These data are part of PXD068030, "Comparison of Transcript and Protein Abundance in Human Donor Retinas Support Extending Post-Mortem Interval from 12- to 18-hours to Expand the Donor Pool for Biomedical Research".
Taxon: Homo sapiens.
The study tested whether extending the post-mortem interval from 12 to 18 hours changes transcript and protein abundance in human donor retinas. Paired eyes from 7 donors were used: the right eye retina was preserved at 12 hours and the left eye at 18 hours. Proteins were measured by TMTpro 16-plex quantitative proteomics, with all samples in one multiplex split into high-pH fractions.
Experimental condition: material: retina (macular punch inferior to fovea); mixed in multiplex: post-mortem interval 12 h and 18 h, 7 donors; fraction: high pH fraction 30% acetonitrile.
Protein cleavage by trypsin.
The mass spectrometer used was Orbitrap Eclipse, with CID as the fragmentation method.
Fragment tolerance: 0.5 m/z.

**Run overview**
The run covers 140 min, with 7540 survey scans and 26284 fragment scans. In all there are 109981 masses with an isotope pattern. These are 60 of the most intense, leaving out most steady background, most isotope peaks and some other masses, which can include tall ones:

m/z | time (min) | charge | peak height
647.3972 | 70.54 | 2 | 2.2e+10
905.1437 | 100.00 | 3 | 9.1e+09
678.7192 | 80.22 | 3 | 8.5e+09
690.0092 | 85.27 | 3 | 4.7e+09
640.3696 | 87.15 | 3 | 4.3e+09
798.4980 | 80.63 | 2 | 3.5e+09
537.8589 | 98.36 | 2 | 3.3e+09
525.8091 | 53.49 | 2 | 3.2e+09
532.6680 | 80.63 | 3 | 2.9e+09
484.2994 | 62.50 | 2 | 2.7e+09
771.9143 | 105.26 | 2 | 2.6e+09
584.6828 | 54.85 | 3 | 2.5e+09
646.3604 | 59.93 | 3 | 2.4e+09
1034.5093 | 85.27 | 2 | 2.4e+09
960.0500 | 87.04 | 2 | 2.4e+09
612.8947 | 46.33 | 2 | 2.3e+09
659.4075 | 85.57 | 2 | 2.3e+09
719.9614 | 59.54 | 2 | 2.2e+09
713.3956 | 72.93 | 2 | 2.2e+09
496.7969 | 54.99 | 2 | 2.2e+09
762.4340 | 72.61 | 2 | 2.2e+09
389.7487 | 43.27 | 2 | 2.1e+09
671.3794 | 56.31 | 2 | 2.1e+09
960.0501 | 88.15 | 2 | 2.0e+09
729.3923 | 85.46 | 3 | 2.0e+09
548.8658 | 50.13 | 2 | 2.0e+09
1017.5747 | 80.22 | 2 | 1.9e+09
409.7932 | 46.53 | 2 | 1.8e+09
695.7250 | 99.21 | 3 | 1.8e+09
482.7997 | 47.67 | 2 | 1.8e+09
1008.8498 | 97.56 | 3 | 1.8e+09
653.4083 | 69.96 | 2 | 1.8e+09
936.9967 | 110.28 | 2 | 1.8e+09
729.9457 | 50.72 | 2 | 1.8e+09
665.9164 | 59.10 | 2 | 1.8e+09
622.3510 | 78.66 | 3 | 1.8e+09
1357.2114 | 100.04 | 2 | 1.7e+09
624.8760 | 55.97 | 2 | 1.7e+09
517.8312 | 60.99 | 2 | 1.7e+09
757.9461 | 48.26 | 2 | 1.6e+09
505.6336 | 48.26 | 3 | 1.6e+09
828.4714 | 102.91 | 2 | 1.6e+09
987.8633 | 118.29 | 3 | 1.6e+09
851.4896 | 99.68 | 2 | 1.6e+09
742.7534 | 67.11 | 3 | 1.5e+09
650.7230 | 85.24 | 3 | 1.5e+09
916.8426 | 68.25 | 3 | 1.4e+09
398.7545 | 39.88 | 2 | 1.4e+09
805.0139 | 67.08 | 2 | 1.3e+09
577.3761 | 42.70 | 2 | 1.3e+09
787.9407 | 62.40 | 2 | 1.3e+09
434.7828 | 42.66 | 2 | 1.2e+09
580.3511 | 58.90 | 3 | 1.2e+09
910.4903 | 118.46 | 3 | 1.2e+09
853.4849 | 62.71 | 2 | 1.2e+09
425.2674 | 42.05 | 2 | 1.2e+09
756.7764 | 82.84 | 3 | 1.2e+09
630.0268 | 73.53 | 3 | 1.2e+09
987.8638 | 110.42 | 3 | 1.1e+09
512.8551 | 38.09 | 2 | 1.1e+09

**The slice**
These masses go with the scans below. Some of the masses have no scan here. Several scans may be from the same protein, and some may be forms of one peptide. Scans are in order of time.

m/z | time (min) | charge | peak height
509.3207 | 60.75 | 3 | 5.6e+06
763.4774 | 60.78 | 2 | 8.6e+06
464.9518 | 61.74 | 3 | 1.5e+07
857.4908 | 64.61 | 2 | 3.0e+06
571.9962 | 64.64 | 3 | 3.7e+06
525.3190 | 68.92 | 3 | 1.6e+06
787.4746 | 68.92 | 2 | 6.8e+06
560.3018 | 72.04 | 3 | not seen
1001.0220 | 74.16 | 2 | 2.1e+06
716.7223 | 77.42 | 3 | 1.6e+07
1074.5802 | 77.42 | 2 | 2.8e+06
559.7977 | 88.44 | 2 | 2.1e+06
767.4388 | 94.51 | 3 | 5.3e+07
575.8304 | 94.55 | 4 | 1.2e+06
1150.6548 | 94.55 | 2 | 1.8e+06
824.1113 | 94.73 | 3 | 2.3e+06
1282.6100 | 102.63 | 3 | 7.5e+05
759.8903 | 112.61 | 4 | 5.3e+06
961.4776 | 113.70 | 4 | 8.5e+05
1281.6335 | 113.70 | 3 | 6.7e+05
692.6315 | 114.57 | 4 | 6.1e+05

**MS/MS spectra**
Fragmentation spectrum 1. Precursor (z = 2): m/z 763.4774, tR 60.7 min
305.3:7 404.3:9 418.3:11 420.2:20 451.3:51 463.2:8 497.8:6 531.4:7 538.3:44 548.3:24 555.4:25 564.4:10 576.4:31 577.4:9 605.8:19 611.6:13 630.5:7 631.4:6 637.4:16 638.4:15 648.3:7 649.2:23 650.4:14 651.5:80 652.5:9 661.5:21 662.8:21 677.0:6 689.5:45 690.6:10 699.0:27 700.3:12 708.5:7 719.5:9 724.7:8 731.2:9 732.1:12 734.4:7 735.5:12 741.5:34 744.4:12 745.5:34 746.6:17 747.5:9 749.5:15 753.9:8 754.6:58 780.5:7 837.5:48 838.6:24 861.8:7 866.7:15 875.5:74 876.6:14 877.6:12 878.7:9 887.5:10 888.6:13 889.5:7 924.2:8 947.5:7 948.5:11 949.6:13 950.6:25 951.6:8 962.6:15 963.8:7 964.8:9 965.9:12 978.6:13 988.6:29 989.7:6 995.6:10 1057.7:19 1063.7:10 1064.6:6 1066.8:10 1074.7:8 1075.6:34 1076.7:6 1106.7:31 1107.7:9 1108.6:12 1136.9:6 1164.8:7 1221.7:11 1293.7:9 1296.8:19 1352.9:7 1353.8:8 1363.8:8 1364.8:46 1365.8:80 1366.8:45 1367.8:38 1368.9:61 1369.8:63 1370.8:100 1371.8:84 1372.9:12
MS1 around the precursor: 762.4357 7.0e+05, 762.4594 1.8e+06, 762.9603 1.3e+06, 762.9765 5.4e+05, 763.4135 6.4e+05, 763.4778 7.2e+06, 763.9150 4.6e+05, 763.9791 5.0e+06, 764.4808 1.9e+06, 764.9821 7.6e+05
Suggested sequence: [TMTpro]-GTLLGESLK[TMTpro], firm, 99%
Source protein: TIP41-like protein (TIPRL, O75663)
Fragment matches: 451.3 -> y1, 463.2 -> b2, 548.3 -> a3, 564.4 -> y2, 576.4 -> b3, 577.4 -> b3 isotope, 651.5 -> y3, 652.5 -> y3 isotope, 661.5 -> a4, 689.5 -> b4, 690.6 -> b4 isotope, 754.6 -> precursor-H2O++, 780.5 -> y4, 837.5 -> y5, 838.6 -> y5 isotope, 875.5 -> b6, 876.6 -> b6 isotope, 950.6 -> y6, 951.6 -> y6 isotope, 962.6 -> b7, 1057.7 -> b8-H2O, 1063.7 -> y7, 1064.6 -> y7 isotope, 1075.6 -> b8, 1076.7 -> b8 isotope, 1164.8 -> y8

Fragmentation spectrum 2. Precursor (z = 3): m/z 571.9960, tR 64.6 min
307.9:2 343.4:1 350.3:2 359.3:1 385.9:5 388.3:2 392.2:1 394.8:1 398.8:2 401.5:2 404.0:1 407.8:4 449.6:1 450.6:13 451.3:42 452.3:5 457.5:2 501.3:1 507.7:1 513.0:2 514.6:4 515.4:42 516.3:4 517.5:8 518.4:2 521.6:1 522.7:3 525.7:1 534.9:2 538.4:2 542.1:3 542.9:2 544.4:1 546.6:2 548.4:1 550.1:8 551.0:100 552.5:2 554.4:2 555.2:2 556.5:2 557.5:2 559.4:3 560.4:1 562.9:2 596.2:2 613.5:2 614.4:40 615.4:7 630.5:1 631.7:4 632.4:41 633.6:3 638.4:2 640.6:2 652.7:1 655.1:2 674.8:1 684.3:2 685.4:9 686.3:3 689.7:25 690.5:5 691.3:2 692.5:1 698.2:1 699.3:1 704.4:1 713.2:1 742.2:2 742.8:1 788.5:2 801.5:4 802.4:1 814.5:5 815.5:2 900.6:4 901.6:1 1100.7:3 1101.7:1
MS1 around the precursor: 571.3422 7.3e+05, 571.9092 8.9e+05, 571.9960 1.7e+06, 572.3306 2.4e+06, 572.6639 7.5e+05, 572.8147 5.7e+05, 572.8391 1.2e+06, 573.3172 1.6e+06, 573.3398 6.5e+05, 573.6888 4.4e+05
Suggested sequence: [TMTpro]-GYIYVEAYK[TMTpro], firm, 99%
Source protein: Transcription elongation factor SPT5 (SUPT5H, O00267)
Fragment matches: 307.9 -> y2++, 407.8 -> y4++, 450.6 -> b5++, 451.3 -> y1, 452.3 -> y1 isotope, 515.4 -> b6++, 551.0 -> b7++, 614.4 -> y2, 615.4 -> y2 isotope, 632.4 -> b8++, 685.4 -> y3, 686.3 -> y3 isotope, 801.5 -> b4, 802.4 -> b4 isotope, 814.5 -> y4, 815.5 -> y4 isotope, 900.6 -> b5, 901.6 -> b5 isotope, 1100.7 -> b7, 1101.7 -> b7 isotope

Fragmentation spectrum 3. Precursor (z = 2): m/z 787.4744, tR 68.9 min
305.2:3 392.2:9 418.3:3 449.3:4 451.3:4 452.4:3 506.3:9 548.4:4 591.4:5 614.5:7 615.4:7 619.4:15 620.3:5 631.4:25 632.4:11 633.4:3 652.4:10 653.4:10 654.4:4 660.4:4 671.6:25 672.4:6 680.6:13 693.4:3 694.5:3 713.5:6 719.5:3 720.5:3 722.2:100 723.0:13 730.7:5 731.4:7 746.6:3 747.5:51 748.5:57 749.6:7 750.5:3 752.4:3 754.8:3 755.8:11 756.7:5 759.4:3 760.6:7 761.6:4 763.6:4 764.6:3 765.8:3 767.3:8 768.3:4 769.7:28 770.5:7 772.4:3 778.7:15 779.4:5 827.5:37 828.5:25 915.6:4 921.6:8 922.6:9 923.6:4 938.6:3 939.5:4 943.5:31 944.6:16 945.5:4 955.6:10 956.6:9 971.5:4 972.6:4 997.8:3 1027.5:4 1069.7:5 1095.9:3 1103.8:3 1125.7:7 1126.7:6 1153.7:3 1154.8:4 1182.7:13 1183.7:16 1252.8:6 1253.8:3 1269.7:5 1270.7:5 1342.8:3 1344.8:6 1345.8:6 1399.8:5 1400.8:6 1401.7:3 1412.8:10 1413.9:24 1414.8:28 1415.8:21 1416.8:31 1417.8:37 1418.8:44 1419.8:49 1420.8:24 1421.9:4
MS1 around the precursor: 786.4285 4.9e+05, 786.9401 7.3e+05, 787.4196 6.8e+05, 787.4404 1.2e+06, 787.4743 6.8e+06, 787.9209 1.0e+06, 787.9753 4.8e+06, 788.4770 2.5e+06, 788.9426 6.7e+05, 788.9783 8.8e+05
Suggested sequence: [TMTpro]-SGGLQPVPIVFR, firm, 99%
Source protein: Pyruvate dehydrogenase E1 component subunit beta, mitochondrial (PDHB, P11177)
Fragment matches: 305.2 -> y2-NH3, 392.2 -> b1, 449.3 -> b2, 506.3 -> b3, 591.4 -> a4, 619.4 -> b4, 620.3 -> b4 isotope, 631.4 -> y5, 632.4 -> y5 isotope, 713.5 -> y6-NH3, 719.5 -> a5, 747.5 -> b5, 778.7 -> precursor-H2O++, 827.5 -> y7, 828.5 -> y7 isotope, 915.6 -> a7, 938.6 -> y8-NH3, 943.5 -> b7, 944.6 -> b7 isotope, 955.6 -> y8, 1153.7 -> b9, 1182.7 -> y11, 1252.8 -> b10, 1253.8 -> b10 isotope, 1399.8 -> b11

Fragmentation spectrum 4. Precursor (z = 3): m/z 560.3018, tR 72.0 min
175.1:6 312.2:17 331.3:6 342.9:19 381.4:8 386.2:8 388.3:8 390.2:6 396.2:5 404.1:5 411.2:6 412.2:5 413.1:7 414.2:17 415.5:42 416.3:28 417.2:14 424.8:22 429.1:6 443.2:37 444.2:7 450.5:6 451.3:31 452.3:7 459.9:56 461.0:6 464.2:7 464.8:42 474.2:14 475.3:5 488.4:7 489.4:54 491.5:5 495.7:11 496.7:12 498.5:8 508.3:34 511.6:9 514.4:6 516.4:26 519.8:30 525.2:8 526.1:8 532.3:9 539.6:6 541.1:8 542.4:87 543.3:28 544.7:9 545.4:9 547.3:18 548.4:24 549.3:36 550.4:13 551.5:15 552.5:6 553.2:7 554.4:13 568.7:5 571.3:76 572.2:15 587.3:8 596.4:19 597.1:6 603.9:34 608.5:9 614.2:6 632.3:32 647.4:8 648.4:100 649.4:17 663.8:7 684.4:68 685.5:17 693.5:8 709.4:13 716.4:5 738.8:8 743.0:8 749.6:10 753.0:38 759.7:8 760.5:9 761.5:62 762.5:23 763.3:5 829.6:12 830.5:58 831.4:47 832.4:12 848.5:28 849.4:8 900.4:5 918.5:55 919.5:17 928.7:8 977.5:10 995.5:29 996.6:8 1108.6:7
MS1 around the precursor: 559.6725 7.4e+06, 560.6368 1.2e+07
Suggested sequence: [TMTpro]-EDVLSFIQMHR, firm, 99%
Source protein: Cap-specific mRNA (nucleoside-2'-O-)-methyltransferase 1 (CMTR1, Q8N1G2)
Fragment matches: 175.1 -> y1, 312.2 -> y2, 342.9 -> y5++, 424.8 -> b5++, 443.2 -> y3, 444.2 -> y3 isotope, 459.9 -> y7++, 489.4 -> b6-H2O++, 498.5 -> b6++, 516.4 -> y8++, 549.3 -> b2, 550.4 -> b2 isotope, 571.3 -> y4, 572.2 -> y4 isotope, 648.4 -> b3, 649.4 -> b3 isotope, 684.4 -> y5 or b9++, 753.0 -> b10++, 761.5 -> b4, 762.5 -> b4 isotope, 848.5 -> b5, 849.4 -> b5 isotope, 900.4 -> y7-H2O, 918.5 -> y7, 919.5 -> y7 isotope, 977.5 -> b6-H2O, 995.5 -> b6, 996.6 -> b6 isotope, 1108.6 -> b7

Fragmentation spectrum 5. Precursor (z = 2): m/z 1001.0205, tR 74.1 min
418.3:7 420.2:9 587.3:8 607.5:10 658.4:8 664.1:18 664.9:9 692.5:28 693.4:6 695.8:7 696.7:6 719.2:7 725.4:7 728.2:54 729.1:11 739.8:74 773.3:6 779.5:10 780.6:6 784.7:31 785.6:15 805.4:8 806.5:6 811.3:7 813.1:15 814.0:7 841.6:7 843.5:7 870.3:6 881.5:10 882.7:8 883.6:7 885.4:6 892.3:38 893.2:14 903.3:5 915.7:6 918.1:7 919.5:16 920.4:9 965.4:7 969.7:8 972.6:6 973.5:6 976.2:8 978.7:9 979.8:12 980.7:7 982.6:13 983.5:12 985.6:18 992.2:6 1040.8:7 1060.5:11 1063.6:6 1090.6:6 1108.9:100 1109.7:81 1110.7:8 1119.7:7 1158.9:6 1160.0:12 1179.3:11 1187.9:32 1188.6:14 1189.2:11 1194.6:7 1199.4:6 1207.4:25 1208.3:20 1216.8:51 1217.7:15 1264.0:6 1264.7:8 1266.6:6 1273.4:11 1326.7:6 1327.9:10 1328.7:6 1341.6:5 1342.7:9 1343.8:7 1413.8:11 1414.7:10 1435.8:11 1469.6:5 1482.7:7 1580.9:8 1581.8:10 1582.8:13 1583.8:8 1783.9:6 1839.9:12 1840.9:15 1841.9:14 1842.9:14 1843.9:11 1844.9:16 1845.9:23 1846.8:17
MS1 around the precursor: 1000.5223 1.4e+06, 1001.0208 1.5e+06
Suggested sequence: [TMTpro]-DVTNFTVGGFAPMSPR selected as M+1, fair, 75% / another sequence or form, speculative, 25%
Source protein: Transcription elongation factor SPT5 (SUPT5H, O00267), if the peptide is right
Fragment matches: 420.2 -> b1, 587.3 -> y5, 658.4 -> y6, 805.4 -> y7, 881.5 -> b5, 919.5 -> y9, 920.4 -> y9 isotope, 965.4 -> b6-NH3, 982.6 -> b6, 1063.6 -> b7-H2O, 1119.7 -> y11, 1266.6 -> y12, 1342.7 -> b10, 1343.8 -> b10 isotope, 1413.8 -> b11, 1414.7 -> b11 isotope, 1482.7 -> a12, 1580.9 -> y15

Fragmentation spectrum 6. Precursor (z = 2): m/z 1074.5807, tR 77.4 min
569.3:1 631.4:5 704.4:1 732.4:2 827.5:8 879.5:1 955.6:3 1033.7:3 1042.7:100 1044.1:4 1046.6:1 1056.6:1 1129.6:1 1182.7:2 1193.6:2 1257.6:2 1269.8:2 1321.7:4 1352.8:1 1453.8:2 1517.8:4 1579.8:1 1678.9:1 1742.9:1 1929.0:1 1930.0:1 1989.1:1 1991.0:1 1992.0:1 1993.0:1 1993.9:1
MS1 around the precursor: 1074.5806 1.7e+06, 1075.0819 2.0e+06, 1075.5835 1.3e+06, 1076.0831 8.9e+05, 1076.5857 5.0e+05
Against scan 3, this peptide measures about 574.21 Da heavier. Shared peaks include that scan's y5, y7 and y8. Shifted by that mass: scan 3's b4 to 1193.6 (b8 here), b5 to 1321.7 (b9 here), b7 to 1517.8 (b11 here).
Suggested sequence: [TMTpro]-TYYM[Oxidation]SGGLQPVPIVFR, firm, 99%
Source protein: Pyruvate dehydrogenase E1 component subunit beta, mitochondrial (PDHB, P11177)
Fragment matches: 631.4 -> y5, 704.4 -> a3, 732.4 -> b3, 827.5 -> y7, 879.5 -> b4, 955.6 -> y8, 1193.6 -> b8, 1269.8 -> y12, 1321.7 -> b9, 1517.8 -> b11

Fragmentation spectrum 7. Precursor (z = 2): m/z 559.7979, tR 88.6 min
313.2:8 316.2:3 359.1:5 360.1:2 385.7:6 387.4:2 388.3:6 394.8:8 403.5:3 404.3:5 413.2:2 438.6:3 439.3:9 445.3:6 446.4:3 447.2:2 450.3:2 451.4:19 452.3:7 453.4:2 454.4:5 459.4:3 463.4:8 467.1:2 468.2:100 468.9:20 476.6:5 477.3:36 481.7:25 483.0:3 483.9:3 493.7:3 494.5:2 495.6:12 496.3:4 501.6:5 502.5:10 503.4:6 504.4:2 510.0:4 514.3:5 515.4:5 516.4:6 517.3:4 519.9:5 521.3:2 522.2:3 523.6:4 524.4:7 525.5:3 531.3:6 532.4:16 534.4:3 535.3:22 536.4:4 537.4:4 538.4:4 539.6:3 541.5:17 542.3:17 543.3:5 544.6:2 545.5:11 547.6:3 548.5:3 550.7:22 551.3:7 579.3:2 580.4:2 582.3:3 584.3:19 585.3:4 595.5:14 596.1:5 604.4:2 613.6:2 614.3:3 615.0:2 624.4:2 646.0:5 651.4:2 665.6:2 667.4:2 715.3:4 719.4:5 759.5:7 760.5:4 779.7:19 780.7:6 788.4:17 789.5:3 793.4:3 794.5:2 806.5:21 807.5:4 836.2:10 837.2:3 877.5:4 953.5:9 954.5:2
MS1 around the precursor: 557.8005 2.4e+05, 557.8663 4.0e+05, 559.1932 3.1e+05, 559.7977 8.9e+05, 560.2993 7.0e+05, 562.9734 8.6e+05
Suggested sequence: [TMTpro]-VMPSSFF, good, 95%
Source protein: TIP41-like protein (TIPRL, O75663)
Fragment matches: 313.2 -> y2, 404.3 -> b1, 535.3 -> b2, 536.4 -> b2 isotope, 550.7 -> precursor-H2O++, 584.3 -> y5, 585.3 -> y5 isotope, 604.4 -> a3, 715.3 -> y6, 719.4 -> b4, 788.4 -> b5-H2O, 789.5 -> b5-H2O isotope, 806.5 -> b5, 807.5 -> b5 isotope, 953.5 -> b6, 954.5 -> b6 isotope

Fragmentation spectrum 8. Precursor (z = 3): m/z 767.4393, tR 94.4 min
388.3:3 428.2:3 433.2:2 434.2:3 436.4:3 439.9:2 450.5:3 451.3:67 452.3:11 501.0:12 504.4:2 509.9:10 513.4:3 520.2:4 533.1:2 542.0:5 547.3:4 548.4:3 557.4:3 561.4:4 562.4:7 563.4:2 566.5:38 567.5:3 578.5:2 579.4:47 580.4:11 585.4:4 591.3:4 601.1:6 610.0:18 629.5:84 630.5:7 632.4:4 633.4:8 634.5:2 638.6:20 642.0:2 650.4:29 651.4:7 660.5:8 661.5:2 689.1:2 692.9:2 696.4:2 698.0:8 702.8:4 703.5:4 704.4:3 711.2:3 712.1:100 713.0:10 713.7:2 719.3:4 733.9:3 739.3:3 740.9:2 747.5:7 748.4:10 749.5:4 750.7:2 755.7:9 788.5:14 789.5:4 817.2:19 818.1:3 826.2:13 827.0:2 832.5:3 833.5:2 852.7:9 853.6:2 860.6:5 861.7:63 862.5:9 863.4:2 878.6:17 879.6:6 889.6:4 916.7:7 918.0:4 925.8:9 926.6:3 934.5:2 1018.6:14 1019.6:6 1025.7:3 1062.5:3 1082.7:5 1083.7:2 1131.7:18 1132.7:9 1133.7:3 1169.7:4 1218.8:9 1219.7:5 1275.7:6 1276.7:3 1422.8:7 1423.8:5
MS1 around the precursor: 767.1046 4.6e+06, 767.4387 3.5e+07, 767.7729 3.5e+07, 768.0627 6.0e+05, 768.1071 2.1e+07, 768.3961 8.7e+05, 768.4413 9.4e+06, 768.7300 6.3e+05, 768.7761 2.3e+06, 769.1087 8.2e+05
Suggested sequence: [TMTpro]-ELLQTELSGFLDAQK[TMTpro], firm, 99%
Source protein: Protein S100-A1 (S100A1, P23297)
Fragment matches: 434.2 -> b1, 451.3 -> y1, 452.3 -> y1 isotope, 509.9 -> b6++, 542.0 -> y7++, 547.3 -> b2, 561.4 -> y2-H2O, 566.5 -> b7++, 579.4 -> y2, 580.4 -> y2 isotope, 585.4 -> y8++, 610.0 -> b8++, 629.5 -> b9-H2O++, 638.6 -> b9++, 642.0 -> y9++, 650.4 -> y3, 651.4 -> y3 isotope, 660.5 -> b3, 661.5 -> b3 isotope, 712.1 -> b10++, 747.5 -> y4-H2O, 788.5 -> b4, 789.5 -> b4 isotope, 817.2 -> b12-H2O++, 826.2 -> b12++, 852.7 -> b13-H2O++, 861.7 -> b13++, 878.6 -> y5, 879.6 -> y5 isotope, 889.6 -> b5, 925.8 -> b14++ or y14-NH3++, 1018.6 -> b6, 1019.6 -> b6 isotope, 1025.7 -> y6, 1082.7 -> y7, 1083.7 -> y7 isotope, 1131.7 -> b7, 1132.7 -> b7 isotope, 1169.7 -> y8, 1218.8 -> b8, 1219.7 -> b8 isotope, 1275.7 -> b9, 1276.7 -> b9 isotope, 1422.8 -> b10, 1423.8 -> b10 isotope

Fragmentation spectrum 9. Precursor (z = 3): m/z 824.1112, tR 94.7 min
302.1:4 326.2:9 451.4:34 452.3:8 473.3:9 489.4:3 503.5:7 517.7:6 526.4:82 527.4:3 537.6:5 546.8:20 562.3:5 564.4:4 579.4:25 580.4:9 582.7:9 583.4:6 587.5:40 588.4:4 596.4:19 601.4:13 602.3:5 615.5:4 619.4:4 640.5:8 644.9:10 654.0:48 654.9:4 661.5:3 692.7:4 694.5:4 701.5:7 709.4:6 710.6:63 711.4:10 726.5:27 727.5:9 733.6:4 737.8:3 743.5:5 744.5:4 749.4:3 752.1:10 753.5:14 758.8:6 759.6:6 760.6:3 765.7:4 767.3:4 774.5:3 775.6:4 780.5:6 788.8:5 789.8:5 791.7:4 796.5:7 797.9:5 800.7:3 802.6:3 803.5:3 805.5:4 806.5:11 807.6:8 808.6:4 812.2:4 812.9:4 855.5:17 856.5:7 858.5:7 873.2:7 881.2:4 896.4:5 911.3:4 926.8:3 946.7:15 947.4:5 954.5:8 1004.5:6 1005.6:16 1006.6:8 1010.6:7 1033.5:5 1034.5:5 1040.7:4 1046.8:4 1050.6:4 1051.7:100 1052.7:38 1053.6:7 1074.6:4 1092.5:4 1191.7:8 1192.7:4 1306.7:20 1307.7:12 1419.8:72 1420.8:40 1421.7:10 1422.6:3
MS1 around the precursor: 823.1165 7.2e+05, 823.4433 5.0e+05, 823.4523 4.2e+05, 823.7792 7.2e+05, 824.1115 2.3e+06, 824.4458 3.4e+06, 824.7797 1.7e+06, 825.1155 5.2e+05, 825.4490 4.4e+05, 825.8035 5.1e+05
Suggested sequence: [TMTpro]-FYQDFSVDIPVEFQK[TMTpro], firm, 99%
Source protein: Secretory carrier-associated membrane protein 1 (SCAMP1, O15126)
Fragment matches: 451.4 -> y1, 526.4 -> y6++, 546.8 -> b6++, 579.4 -> y2, 580.4 -> y2 isotope, 587.5 -> a2 or b7-H2O++, 596.4 -> b7++, 615.5 -> b2, 640.5 -> y8++, 644.9 -> b8-H2O++, 654.0 -> b8++, 710.6 -> b9++, 726.5 -> y3, 727.5 -> y3 isotope, 733.6 -> y10++, 743.5 -> b3, 855.5 -> y4, 856.5 -> y4 isotope, 858.5 -> b4, 946.7 -> b13++, 1005.6 -> b5, 1006.6 -> b5 isotope, 1051.7 -> y6, 1052.7 -> y6 isotope, 1074.6 -> b6-H2O, 1092.5 -> b6, 1191.7 -> b7, 1192.7 -> b7 isotope, 1306.7 -> b8, 1307.7 -> b8 isotope, 1419.8 -> b9, 1420.8 -> b9 isotope

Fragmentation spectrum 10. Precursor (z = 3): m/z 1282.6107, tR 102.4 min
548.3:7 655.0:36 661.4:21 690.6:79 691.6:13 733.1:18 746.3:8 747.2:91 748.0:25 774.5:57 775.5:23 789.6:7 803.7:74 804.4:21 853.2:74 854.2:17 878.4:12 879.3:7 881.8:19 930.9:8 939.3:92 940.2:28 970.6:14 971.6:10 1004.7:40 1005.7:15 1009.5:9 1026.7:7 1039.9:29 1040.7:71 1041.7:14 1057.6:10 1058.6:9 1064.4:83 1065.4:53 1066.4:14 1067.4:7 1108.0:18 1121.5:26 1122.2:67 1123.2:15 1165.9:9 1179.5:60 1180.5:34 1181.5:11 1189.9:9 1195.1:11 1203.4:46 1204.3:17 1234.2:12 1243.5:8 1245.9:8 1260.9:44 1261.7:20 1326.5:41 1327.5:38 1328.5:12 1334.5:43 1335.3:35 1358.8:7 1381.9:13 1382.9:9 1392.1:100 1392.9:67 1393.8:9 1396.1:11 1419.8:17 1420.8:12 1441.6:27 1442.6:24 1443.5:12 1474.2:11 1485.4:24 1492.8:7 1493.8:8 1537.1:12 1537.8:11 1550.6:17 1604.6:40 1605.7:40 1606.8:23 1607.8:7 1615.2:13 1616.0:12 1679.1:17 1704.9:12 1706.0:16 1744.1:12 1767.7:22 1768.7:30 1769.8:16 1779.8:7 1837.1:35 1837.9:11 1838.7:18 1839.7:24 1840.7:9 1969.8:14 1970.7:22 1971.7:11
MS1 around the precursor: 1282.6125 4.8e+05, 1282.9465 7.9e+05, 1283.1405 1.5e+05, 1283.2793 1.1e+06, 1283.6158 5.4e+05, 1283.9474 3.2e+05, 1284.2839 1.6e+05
Suggested sequence: [TMTpro]-WGLLPVSHNALLVGDMAYYDFN[Deamidated]GEMEQEADR, fair, 80% / [TMTpro]-WGLLPVSHNALLVGDMAYYDFNGEMEQ[Deamidated]EADR, speculative, 5% / another sequence or form, speculative, 15%
Source protein: Beta-adducin (ADD2, P35612)
Fragment matches, taking the likeliest candidate: 548.3 -> b2, 655.0 -> b9++, 661.4 -> b3, 690.6 -> b10++, 747.2 -> y6 or b11++, 774.5 -> b4, 775.5 -> b4 isotope, 803.7 -> b12++, 853.2 -> b13++, 878.4 -> y7, 879.3 -> y7 isotope, 881.8 -> b14++, 939.3 -> b15++, 970.6 -> b6, 971.6 -> b6 isotope, 1004.7 -> b16++, 1039.9 -> b17++, 1057.6 -> b7, 1064.4 -> y9, 1065.4 -> y9 isotope, 1179.5 -> y10, 1180.5 -> y10 isotope, 1203.4 -> b19++, 1234.2 -> y21++, 1260.9 -> b20++, 1326.5 -> y11, 1327.5 -> y11 isotope, 1334.5 -> b21++, 1392.1 -> b22++, 1441.6 -> y12, 1442.6 -> y12 isotope, 1492.8 -> b11, 1493.8 -> b11 isotope, 1550.6 -> b25++, 1604.6 -> y13, 1605.7 -> y13 isotope, 1615.2 -> b26++, 1679.1 -> b27++, 1704.9 -> b13, 1767.7 -> y14, 1768.7 -> y14 isotope, 1838.7 -> y15, 1839.7 -> y15 isotope, 1969.8 -> y16

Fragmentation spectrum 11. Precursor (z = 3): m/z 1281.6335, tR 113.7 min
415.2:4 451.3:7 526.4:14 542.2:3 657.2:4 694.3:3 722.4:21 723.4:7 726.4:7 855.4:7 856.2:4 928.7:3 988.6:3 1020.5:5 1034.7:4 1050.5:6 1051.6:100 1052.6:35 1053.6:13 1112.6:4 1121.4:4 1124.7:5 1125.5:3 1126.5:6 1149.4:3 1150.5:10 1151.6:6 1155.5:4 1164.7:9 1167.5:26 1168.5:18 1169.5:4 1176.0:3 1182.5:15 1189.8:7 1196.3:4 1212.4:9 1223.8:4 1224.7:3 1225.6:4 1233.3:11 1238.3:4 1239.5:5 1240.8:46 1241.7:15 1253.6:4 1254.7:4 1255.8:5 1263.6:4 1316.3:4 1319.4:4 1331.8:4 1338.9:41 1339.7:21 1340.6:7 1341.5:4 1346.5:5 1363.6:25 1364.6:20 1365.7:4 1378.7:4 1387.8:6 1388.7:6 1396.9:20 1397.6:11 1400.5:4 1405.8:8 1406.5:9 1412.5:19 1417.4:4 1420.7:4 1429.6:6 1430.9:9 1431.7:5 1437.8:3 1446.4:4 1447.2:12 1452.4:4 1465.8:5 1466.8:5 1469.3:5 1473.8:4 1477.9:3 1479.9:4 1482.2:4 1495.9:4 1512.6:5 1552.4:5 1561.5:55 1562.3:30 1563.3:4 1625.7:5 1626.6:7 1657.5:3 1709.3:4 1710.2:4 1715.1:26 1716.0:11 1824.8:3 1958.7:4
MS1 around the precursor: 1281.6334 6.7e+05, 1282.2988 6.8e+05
Relative to scan 9, the neutral mass is about 1372.57 Da heavier. The peaks in common include that scan's y1, y3, y4, y6 and y6++. Moved by the same mass, divided by the ion's charge: that scan's b6++ to 1233.3 (b21++ here), b9++ to 1396.9 (b24++ here).
Suggested sequence: NNWPPLPSNFPVGPC[Carbamidomethyl]FYQDFSVDIPVEFQK[TMTpro], firm, 99%
Source protein: Secretory carrier-associated membrane protein 1 (SCAMP1, O15126)
Fragment matches: 415.2 -> b3, 451.3 -> y1, 526.4 -> y6++, 722.4 -> b6, 723.4 -> b6 isotope, 726.4 -> y3, 855.4 -> y4, 856.2 -> y4 isotope, 1020.5 -> b9, 1051.6 -> y6, 1052.6 -> y6 isotope, 1150.5 -> b10-NH3, 1151.6 -> b10-NH3 isotope, 1164.7 -> y7, 1167.5 -> b10, 1168.5 -> b10 isotope, 1212.4 -> y17++, 1233.3 -> b21++, 1240.8 -> y18++, 1338.9 -> y20++, 1363.6 -> b12, 1364.6 -> b12 isotope, 1378.7 -> y9, 1396.9 -> b24++, 1412.5 -> y21++, 1420.7 -> b13, 1465.8 -> y10, 1466.8 -> y10 isotope, 1469.3 -> y22++, 1561.5 -> y24++, 1715.1 -> y27++, 1824.8 -> b16

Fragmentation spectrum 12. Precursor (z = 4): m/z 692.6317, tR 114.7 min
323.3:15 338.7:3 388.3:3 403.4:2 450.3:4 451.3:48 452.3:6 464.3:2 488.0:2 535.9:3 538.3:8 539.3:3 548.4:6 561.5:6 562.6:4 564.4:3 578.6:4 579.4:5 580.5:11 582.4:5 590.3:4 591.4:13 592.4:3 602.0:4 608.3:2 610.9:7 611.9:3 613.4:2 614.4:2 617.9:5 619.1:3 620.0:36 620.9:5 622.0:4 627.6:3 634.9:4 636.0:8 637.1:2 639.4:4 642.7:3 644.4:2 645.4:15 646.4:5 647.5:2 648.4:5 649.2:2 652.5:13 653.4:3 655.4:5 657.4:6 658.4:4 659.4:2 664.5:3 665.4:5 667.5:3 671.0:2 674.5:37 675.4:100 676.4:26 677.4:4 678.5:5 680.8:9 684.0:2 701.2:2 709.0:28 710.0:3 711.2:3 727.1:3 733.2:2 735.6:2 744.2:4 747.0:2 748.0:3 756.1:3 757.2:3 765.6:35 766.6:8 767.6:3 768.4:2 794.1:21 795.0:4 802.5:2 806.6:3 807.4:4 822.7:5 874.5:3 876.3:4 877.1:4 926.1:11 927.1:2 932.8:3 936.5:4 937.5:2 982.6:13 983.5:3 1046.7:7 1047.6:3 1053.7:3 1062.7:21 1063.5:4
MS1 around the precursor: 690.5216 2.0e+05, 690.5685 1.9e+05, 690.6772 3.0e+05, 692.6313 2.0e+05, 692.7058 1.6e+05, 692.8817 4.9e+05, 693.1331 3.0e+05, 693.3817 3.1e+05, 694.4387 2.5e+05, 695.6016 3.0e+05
Suggested sequence: [TMTpro]-AYFILDEFLLGGEVQETSK[TMTpro], firm, 99%
Source protein: AP-1 complex subunit sigma-2 (AP1S2, P56377)
Fragment matches: 451.3 -> y1, 452.3 -> y1 isotope, 538.3 -> y2, 591.4 -> y8++, 620.0 -> y9++, 639.4 -> y3, 652.5 -> b8++, 709.0 -> b9++, 765.6 -> b10++, 794.1 -> b11++

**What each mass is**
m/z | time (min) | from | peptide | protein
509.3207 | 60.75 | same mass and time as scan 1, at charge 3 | [TMTpro]-GTLLGESLK[TMTpro] | TIPRL
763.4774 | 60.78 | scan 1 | [TMTpro]-GTLLGESLK[TMTpro] | TIPRL
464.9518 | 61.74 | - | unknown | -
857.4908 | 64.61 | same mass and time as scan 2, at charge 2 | [TMTpro]-GYIYVEAYK[TMTpro] | SUPT5H
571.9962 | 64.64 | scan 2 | [TMTpro]-GYIYVEAYK[TMTpro] | SUPT5H
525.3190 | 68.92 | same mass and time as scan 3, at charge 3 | [TMTpro]-SGGLQPVPIVFR | PDHB
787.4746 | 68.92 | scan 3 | [TMTpro]-SGGLQPVPIVFR | PDHB
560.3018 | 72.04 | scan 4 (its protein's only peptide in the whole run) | [TMTpro]-EDVLSFIQMHR | CMTR1 (rests on one peptide)
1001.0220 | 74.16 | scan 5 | [TMTpro]-DVTNFTVGGFAPMSPR selected as M+1 (uncertain) | SUPT5H, if the peptide is right
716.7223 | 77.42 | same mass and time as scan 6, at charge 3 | [TMTpro]-TYYM[Oxidation]SGGLQPVPIVFR | PDHB
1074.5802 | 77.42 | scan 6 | [TMTpro]-TYYM[Oxidation]SGGLQPVPIVFR | PDHB
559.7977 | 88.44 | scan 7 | [TMTpro]-VMPSSFF | TIPRL
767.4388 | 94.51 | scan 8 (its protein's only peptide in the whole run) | [TMTpro]-ELLQTELSGFLDAQK[TMTpro] | S100A1 (rests on one peptide)
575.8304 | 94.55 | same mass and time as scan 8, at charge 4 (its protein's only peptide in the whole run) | [TMTpro]-ELLQTELSGFLDAQK[TMTpro] | S100A1 (rests on one peptide)
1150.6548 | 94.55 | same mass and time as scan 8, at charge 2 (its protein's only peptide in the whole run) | [TMTpro]-ELLQTELSGFLDAQK[TMTpro] | S100A1 (rests on one peptide)
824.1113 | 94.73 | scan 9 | [TMTpro]-FYQDFSVDIPVEFQK[TMTpro] | SCAMP1
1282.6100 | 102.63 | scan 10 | [TMTpro]-WGLLPVSHNALLVGDMAYYDFN[Deamidated]GEMEQEADR (site uncertain) | ADD2
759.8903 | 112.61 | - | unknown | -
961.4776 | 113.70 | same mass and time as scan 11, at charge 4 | NNWPPLPSNFPVGPC[Carbamidomethyl]FYQDFSVDIPVEFQK[TMTpro] | SCAMP1
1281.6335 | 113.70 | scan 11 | NNWPPLPSNFPVGPC[Carbamidomethyl]FYQDFSVDIPVEFQK[TMTpro] | SCAMP1
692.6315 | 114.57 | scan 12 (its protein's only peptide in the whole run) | [TMTpro]-AYFILDEFLLGGEVQETSK[TMTpro] | AP1S2 (rests on one peptide)

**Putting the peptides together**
- Scans 1 and 7: 2 peptides of TIP41-like protein (TIPRL, O75663). These scans cover residues 118-126 and 174-180 of its 272 residues.
- Scans 3 and 6: 2 peptides of Pyruvate dehydrogenase E1 component subunit beta, mitochondrial (PDHB, P11177). These scans cover residues 130-145 of its 359 residues.
- Scans 9 and 11: 2 peptides of Secretory carrier-associated membrane protein 1 (SCAMP1, O15126). These scans cover residues 118-147 of its 338 residues.